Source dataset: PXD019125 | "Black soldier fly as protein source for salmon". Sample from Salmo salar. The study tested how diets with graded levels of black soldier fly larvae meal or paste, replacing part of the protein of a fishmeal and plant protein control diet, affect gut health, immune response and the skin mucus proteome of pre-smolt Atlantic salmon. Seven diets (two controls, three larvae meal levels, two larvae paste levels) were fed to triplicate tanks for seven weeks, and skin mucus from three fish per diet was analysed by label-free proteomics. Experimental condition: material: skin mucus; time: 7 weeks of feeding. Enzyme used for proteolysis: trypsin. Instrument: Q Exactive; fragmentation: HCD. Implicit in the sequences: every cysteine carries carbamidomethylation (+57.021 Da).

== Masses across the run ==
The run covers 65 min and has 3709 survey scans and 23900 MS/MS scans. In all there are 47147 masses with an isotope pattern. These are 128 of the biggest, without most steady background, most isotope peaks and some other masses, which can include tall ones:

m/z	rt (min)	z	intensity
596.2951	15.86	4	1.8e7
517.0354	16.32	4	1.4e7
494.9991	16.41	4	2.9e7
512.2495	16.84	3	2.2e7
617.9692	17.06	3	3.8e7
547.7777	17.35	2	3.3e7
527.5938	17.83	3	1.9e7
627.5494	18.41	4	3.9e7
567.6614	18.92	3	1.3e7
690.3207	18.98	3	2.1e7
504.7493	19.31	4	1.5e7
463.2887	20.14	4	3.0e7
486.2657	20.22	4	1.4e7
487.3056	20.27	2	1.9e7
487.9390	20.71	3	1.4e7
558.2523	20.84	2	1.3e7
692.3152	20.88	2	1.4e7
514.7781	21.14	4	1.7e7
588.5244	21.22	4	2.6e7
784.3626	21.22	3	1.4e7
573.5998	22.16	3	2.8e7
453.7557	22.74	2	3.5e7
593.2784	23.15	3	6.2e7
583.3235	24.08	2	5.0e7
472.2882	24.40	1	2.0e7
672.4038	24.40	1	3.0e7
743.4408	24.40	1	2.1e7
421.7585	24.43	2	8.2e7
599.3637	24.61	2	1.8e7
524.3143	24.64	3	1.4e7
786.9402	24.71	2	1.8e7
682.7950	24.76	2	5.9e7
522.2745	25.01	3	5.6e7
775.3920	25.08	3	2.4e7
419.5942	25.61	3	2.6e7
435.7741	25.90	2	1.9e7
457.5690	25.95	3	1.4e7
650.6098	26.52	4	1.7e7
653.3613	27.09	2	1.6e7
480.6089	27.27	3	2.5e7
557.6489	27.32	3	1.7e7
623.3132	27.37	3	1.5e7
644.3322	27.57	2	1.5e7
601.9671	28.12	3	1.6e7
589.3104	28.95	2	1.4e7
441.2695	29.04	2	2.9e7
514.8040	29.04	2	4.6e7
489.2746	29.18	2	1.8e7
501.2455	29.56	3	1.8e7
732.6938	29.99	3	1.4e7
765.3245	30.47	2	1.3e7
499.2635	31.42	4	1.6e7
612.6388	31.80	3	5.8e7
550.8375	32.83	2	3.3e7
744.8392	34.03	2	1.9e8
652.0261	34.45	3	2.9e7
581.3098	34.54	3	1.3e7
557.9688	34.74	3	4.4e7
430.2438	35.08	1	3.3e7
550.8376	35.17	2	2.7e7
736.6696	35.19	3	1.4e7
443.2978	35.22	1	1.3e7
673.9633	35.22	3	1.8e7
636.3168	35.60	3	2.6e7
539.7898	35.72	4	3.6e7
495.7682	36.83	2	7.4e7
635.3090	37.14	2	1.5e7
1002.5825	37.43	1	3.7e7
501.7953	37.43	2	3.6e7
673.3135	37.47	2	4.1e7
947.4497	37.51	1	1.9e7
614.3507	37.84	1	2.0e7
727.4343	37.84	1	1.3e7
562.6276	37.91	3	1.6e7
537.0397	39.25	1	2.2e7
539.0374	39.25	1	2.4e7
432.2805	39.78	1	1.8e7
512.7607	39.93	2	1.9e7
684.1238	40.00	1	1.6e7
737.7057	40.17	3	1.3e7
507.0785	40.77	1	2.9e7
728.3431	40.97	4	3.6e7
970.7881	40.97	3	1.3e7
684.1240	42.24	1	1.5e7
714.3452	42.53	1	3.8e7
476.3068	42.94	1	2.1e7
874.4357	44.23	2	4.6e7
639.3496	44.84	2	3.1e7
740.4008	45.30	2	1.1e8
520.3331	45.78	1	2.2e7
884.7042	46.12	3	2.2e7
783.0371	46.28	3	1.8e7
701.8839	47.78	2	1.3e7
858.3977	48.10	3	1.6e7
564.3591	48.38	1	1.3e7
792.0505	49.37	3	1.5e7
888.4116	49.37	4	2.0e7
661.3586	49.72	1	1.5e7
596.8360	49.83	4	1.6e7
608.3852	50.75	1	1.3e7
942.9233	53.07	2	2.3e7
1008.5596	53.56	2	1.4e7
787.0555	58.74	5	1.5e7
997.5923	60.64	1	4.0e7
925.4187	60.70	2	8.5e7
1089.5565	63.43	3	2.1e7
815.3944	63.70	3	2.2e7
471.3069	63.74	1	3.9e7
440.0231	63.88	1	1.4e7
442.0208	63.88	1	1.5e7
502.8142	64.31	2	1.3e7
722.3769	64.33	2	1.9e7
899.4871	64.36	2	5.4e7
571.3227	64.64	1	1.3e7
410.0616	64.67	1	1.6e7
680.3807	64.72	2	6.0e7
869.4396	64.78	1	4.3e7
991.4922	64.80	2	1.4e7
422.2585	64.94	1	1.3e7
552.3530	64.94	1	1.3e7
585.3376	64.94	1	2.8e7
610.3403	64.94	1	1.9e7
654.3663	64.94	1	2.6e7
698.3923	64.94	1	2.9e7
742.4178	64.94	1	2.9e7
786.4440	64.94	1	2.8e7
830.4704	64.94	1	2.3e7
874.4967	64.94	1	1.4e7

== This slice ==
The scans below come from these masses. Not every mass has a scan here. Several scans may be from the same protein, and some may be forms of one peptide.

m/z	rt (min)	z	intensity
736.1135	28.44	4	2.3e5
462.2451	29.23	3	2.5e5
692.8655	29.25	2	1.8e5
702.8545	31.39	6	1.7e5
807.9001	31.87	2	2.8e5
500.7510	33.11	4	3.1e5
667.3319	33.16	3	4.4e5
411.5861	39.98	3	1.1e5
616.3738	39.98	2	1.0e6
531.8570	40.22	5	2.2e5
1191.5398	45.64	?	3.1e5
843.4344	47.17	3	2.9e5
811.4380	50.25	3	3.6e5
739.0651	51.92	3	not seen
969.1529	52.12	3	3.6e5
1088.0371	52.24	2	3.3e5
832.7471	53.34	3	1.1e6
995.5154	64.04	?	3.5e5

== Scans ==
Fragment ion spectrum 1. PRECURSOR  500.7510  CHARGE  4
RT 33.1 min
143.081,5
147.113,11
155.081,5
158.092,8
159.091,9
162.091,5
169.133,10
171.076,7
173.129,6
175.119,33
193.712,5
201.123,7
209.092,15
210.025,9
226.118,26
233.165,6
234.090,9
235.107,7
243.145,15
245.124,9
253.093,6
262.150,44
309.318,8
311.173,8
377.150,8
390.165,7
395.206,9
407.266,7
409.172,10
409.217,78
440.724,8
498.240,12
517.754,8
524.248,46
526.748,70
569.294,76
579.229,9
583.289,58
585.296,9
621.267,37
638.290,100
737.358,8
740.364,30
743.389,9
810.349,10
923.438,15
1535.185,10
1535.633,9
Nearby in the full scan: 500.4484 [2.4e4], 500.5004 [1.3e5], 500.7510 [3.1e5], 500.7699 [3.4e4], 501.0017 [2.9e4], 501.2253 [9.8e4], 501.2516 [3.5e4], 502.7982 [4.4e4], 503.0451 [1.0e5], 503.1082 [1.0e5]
Peak identities: y1 175.119; y2 262.150; y3 409.217; y4 524.248; y5 638.290; y6 737.358; b2 243.145; b6 743.389; b7++ 440.724; b8++ 498.240; b9++ 526.748; b10++ 583.289; y1-NH3 158.092; y2-NH3 245.124; y5-NH3 621.267; b2-NH3 226.118; int(FS) 235.107; int(HD) 253.093; int(PVN) 311.173; imm. W 159.091
Putative IDs:
* NKSWNIHDGLPVNDFSR via the M+1 peak [99%]
From: Malate dehydrogenase (LOC106564857, A0A1S3L755)

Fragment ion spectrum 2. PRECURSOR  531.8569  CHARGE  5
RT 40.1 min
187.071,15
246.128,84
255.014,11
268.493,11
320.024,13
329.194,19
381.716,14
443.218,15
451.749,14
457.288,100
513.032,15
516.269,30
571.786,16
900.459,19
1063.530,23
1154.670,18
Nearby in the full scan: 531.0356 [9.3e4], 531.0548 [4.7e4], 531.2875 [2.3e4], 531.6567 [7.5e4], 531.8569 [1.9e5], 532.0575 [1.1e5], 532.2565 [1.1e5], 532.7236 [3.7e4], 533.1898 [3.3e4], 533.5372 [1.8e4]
Peak identities: y4 457.288; y8++ 451.749; y9++ 516.269; b7 900.459; b8 1063.530; y10-NH3++ 571.786; a2 246.128; int(EG) 187.071
Putative IDs:
* CLIDIREYWMDQEGEMKPGRK via the M+1 peak [90%]
From: Activated RNA polymerase II transcriptional coactivator p15 (TCP4, C0H7E8)

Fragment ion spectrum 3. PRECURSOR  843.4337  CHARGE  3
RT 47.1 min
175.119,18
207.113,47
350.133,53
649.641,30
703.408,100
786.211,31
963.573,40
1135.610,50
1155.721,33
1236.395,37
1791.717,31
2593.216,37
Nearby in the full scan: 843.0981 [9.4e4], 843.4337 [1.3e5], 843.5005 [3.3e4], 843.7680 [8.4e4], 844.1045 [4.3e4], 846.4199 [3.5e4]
Peak identities: y1 175.119; y6 703.408; y8 963.573; y10 1135.610; b3 350.133; a2 207.113
Putative IDs:
* AYDAVKDDSWLKGDFISTVQLR via the M+1 peak [60%]
From: Malate dehydrogenase (LOC106564857, A0A1S3L755), if the peptide is right

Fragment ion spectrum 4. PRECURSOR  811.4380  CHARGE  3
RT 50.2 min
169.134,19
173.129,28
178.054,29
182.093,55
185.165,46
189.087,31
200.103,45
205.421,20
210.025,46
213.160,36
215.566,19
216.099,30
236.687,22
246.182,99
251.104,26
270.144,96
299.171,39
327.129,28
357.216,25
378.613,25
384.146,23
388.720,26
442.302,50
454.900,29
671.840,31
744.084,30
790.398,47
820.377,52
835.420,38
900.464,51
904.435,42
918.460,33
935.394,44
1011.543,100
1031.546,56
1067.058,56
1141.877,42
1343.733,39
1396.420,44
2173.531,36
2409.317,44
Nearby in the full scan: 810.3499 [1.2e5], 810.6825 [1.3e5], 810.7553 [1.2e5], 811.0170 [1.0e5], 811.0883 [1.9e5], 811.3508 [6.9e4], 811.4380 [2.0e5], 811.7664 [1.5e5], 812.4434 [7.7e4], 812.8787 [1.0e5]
Peak identities: y2 246.182; y3++ 173.129; y4 442.302; y15++ 904.435; y18++ 1067.058; b2 200.103; b3 299.171; b2-H2O 182.093
Putative IDs:
* QAVIVLNCVGPYRFWGEPVVK via the M+1 peak [90%]
From: Saccharopine dehydrogenase-like oxidoreductase (SCPDH, C0HAR9)

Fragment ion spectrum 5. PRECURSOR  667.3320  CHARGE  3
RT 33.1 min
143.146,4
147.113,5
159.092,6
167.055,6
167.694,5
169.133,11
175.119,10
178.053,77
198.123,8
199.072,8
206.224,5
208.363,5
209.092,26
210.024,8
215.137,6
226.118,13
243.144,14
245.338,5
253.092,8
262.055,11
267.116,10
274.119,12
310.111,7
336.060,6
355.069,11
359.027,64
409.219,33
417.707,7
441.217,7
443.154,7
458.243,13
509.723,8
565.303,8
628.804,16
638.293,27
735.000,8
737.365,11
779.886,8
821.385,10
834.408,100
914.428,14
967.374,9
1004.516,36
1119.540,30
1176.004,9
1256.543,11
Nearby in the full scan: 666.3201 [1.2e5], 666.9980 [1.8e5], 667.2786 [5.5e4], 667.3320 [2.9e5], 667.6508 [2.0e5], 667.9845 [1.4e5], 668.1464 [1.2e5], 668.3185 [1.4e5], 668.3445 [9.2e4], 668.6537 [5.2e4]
Peak identities: y1 175.119; y3 409.219; y5 638.293; y6 737.365; y7 834.408; y7++ 417.707; y9 1004.516; y10 1119.540; y11++ 628.804; b2 243.144; b2-NH3 226.118; int(HD) 253.092; int(SW) 274.119; imm. W 159.092
Putative IDs:
* NKSWNIHDGLPVNDFSR via the M+1 peak [98%]
From: Malate dehydrogenase (LOC106564857, A0A1S3L755)

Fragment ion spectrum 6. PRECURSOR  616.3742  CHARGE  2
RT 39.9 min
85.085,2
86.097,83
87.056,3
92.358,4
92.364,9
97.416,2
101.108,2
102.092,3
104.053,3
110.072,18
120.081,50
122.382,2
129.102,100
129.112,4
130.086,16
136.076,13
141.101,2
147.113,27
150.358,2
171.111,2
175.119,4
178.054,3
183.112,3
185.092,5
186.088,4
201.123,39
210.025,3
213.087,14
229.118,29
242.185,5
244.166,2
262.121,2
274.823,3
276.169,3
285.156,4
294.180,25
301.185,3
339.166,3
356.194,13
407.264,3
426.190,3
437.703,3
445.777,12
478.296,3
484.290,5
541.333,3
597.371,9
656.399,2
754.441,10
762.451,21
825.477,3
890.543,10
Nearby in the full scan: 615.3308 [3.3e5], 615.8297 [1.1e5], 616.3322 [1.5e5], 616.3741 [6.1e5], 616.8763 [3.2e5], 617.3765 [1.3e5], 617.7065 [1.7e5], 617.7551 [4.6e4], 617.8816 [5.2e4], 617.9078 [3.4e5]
Peak identities: y1 147.113; y2 294.180; y3 407.264; y4 478.296; y7 762.451; y8 890.543; y8++ 445.777; b2 229.118; b5 541.333; b7 754.441; b8 825.477; y1-H2O 129.102; y1-NH3 130.086; y2-H2O 276.169; a2 201.123; int(VA) 171.111; int(AN) 186.088; int(LK) 242.185; int(ANV) 285.156; int(ANVA) 356.194; imm. L/I 86.097; imm. N 87.056; imm. K 101.108; imm. F 120.081
Putative IDs:
* DLLKANVAIFK [99%]
From: Malate dehydrogenase (LOC106564857, A0A1S3L755)

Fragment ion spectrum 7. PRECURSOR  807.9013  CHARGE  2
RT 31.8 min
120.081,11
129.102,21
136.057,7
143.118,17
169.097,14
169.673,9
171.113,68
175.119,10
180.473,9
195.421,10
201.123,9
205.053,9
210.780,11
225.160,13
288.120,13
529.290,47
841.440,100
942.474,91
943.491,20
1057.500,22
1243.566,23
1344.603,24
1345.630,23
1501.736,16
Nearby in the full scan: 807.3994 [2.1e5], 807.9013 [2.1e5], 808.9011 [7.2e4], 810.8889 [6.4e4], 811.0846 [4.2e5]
Peak identities: y1 175.119; y4 529.290; y7 841.440; y8 942.474; y9 1057.500; y11 1243.566; y12 1344.603; b2 171.113; a2 143.118; int(PA) 169.097; int(VT) 201.123; int(TDA) 288.120
Putative IDs:
* VAVTDADTPNTPAWR via the M+1 peak [99%]
From: Cadherin-like protein 26 (LOC106566742, A0A1S3LI01)

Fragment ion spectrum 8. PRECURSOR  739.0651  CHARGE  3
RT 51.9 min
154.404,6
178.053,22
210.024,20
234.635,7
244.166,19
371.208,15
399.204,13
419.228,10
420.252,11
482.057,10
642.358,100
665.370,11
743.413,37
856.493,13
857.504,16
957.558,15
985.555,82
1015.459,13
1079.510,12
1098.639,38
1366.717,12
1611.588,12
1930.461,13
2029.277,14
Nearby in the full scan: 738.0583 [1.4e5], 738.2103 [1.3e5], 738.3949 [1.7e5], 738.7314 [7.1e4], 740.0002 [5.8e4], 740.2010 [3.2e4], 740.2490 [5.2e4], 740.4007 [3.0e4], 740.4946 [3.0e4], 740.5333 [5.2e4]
Peak identities: y2 244.166; y6 642.358; y9 1015.459; b6 743.413; b7 856.493; b8 985.555; b9 1098.639; int(PGPF) 399.204; b7 isotope 857.504
Putative IDs:
* RWVLSTIELVEEDPGPFPK via the M+3 peak [90%]
From: Cadherin-like protein 26 (LOC106566742, A0A1S3LI01)

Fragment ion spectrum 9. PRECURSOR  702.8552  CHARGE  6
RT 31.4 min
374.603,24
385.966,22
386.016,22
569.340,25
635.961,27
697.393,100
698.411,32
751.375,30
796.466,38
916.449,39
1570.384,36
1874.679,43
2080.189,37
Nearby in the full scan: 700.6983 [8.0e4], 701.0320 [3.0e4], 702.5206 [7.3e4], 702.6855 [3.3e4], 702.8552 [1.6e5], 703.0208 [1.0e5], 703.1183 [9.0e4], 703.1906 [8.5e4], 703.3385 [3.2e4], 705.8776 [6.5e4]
Peak identities: y6 697.393; y7 796.466; y13++ 751.375; b17++ 916.449
Putative IDs:
* CGVPADAVKNVIIWGNHSSTQYPDVHHAM(ox)VNVHGKEVK via the M+2 peak [50%]
From: Malate dehydrogenase (LOC106564857, A0A1S3L755), if the peptide is right

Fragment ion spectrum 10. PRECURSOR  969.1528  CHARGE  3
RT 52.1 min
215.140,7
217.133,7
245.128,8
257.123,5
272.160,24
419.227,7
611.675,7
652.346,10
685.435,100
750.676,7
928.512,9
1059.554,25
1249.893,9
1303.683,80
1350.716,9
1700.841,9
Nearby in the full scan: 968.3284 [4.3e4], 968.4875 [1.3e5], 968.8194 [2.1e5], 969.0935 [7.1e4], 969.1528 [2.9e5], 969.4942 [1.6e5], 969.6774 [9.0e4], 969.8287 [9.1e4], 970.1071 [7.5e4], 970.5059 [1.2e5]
Peak identities: y6 685.435; y9 928.512; y10 1059.554; y12 1303.683; y12++ 652.346; b3 272.160; b4 419.227; int(PF-CO) 217.133; int(PF) 245.128; int(QQ) 257.123
Putative IDs:
* SALFYSNEVQQYAVPFMGADPSVVKR via the M+2 peak [60%]
From: Saccharopine dehydrogenase-like oxidoreductase (SCPDH, C0HAR9), if the peptide is right

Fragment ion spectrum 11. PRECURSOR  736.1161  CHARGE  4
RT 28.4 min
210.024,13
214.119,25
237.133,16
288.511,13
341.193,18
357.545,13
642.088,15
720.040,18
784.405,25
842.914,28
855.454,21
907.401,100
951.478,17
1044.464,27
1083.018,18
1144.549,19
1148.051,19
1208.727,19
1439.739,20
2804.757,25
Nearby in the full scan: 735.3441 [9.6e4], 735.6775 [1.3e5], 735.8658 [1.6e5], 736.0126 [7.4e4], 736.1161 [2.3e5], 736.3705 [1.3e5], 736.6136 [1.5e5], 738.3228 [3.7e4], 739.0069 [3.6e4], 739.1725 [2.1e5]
Peak identities: y3 341.193; y7 784.405; y8 855.454; b2 214.119; b20++ 1144.549
Putative IDs:
* NVIIWGNHSSTQYPDVHHAMVNVHGK via the M+1 peak [60%]
From: Malate dehydrogenase (LOC106564857, A0A1S3L755), if the peptide is right

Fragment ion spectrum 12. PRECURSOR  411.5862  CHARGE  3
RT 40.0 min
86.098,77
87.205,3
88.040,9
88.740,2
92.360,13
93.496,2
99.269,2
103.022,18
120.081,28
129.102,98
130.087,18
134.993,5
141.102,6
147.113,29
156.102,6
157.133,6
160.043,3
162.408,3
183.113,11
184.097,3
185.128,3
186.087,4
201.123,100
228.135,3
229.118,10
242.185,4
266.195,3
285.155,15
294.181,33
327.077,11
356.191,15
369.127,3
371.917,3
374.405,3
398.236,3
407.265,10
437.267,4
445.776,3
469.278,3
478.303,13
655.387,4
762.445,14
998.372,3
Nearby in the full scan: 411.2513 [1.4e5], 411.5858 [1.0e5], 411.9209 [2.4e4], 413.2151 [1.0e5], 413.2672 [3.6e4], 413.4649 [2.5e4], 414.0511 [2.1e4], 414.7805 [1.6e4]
Peak identities: y1 147.113; y2 294.181; y3 407.265; y4 478.303; y7 762.445; y8++ 445.776; b2 229.118; y1-H2O 129.102; y1-NH3 130.087; y8-NH3++ 437.267; a1 88.040; a2 201.123; int(AI-CO) 157.133; int(AI) 185.128; int(AN) 186.087; int(LK) 242.185; int(ANV) 285.155; int(ANVA) 356.191; imm. L/I 86.098; imm. F 120.081
Putative IDs:
* DLLKANVAIFK via the M+1 peak [99%]
From: Malate dehydrogenase (LOC106564857, A0A1S3L755)

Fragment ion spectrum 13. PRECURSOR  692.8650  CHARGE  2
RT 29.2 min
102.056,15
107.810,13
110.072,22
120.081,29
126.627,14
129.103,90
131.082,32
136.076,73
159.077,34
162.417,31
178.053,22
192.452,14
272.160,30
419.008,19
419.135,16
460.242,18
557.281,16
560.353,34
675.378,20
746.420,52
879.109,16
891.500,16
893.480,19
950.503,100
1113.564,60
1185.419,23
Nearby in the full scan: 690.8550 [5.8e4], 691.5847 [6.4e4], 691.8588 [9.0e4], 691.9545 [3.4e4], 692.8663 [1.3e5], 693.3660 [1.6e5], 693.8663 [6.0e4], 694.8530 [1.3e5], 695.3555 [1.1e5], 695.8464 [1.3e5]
Peak identities: y5 560.353; y6 675.378; y7 746.420; y8 893.480; y9 950.503; y10 1113.564; y10++ 557.281; b2 159.077; b3 272.160; a2 131.082; imm. F 120.081; imm. Y 136.076
Putative IDs:
* SAIYGFADSGKLR [99%]
From: Saccharopine dehydrogenase-like oxidoreductase (SCPDH, C0HAR9)

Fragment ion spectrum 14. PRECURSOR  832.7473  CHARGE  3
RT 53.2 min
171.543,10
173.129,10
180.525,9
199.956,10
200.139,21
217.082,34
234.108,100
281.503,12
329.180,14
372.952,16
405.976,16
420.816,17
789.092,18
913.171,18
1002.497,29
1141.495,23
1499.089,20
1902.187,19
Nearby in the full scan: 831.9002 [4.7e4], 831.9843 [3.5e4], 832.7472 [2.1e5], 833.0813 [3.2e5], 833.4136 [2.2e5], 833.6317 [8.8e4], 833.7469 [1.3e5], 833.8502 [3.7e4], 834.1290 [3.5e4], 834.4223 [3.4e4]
Peak identities: y2 234.108; b2 200.139; b10 1002.497; y2-NH3 217.082; y3-H2O 329.180
Putative IDs:
* AKMDATAAELVEERDTALSFLSQ [60%]
From: Malate dehydrogenase (LOC106564857, A0A1S3L755), if the peptide is right

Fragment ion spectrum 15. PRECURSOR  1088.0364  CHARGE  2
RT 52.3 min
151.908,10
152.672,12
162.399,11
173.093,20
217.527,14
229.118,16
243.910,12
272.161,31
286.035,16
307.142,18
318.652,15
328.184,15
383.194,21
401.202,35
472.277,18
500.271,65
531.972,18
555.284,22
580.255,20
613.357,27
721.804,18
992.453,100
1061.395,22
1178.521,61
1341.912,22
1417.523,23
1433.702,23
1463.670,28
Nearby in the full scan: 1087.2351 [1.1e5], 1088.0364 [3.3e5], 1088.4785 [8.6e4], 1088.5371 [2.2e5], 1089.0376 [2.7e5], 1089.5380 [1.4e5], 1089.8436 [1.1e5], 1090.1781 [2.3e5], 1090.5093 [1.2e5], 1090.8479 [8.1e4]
Peak identities: y2 307.142; y5 580.255; y9 992.453; y11 1178.521; y14 1463.670; b2 173.093; b3 272.161; b4 401.202; b5 500.271; b6 613.357; b4-H2O 383.194; a5 472.277; int(VE) 229.118; int(VEV) 328.184
Putative IDs:
* TAVEVIVADVGEPDSLAAMCK [99%]
From: Saccharopine dehydrogenase-like oxidoreductase (SCPDH, C0HAR9)

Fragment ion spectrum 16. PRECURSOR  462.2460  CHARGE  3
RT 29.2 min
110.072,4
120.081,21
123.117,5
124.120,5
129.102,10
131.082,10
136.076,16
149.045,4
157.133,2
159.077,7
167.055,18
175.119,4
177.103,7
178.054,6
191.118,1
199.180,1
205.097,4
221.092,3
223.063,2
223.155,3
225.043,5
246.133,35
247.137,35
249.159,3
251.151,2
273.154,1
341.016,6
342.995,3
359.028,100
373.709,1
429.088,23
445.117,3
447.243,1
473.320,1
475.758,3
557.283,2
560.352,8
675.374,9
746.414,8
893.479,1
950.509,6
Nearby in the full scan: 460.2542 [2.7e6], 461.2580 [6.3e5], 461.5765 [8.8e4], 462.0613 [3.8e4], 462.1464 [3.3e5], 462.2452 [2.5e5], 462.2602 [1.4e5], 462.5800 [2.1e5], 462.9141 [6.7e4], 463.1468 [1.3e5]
Same neutral mass as scan 13, in a different charge state and at about the same time. Shared peaks include that scan's b2, y5, y6, y7, y8, y9 and y10++.
Peak identities: y1 175.119; y4 473.320; y5 560.352; y6 675.374; y7 746.414; y7++ 373.709; y8 893.479; y8++ 447.243; y9 950.509; y9++ 475.758; y10++ 557.283; b2 159.077; a2 131.082; int(SGK) 273.154; imm. F 120.081; imm. Y 136.076
Putative IDs:
* SAIYGFADSGKLR [99%]
From: Saccharopine dehydrogenase-like oxidoreductase (SCPDH, C0HAR9)

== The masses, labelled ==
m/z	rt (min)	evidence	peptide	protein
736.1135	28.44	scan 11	NVIIWGNHSSTQYPDVHHAMVNVHGK via the M+1 peak (uncertain)	Malate dehydrogenase (A0A1S3L755), if the peptide is right
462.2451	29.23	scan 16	SAIYGFADSGKLR	SCPDH
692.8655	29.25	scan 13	SAIYGFADSGKLR	SCPDH
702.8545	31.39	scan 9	CGVPADAVKNVIIWGNHSSTQYPDVHHAM(ox)VNVHGKEVK via the M+2 peak (only a guess)	Malate dehydrogenase (A0A1S3L755), if the peptide is right
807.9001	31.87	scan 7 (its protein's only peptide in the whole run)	VAVTDADTPNTPAWR via the M+1 peak	Cadherin-like protein 26 (A0A1S3LI01) (rests on one peptide)
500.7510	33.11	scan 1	NKSWNIHDGLPVNDFSR via the M+1 peak	Malate dehydrogenase (A0A1S3L755)
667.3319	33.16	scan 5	NKSWNIHDGLPVNDFSR via the M+1 peak	Malate dehydrogenase (A0A1S3L755)
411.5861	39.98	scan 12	DLLKANVAIFK via the M+1 peak	Malate dehydrogenase (A0A1S3L755)
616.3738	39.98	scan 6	DLLKANVAIFK	Malate dehydrogenase (A0A1S3L755)
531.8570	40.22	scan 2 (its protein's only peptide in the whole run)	CLIDIREYWMDQEGEMKPGRK via the M+1 peak	TCP4 (rests on one peptide)
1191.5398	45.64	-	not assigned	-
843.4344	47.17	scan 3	AYDAVKDDSWLKGDFISTVQLR via the M+1 peak (uncertain)	Malate dehydrogenase (A0A1S3L755), if the peptide is right
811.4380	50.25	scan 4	QAVIVLNCVGPYRFWGEPVVK via the M+1 peak	SCPDH
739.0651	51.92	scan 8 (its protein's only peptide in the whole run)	RWVLSTIELVEEDPGPFPK via the M+3 peak	Cadherin-like protein 26 (A0A1S3LI01) (rests on one peptide)
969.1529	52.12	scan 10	SALFYSNEVQQYAVPFMGADPSVVKR via the M+2 peak (uncertain)	SCPDH, if the peptide is right
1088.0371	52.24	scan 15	TAVEVIVADVGEPDSLAAMCK	SCPDH
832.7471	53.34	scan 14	AKMDATAAELVEERDTALSFLSQ (uncertain)	Malate dehydrogenase (A0A1S3L755), if the peptide is right
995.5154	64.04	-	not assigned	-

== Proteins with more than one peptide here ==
- Scans 1, 5, 6 and 12: 2 peptides of Malate dehydrogenase (LOC106564857, A0A1S3L755). These scans cover residues 117-127 and 311-327 of its 350 residues. Scans 3, 9, 11 and 14 may belong here too.
- Scans 4, 13, 15 and 16: 3 peptides of Saccharopine dehydrogenase-like oxidoreductase (SCPDH, C0HAR9). These scans cover residues 73-114 and 202-214 of its 427 residues. Scan 10 may belong here too.
- Scans 7 and 8: 2 peptides of Cadherin-like protein 26 (LOC106566742, A0A1S3LI01). These scans cover residues 43-61 and 286-300 of its 853 residues.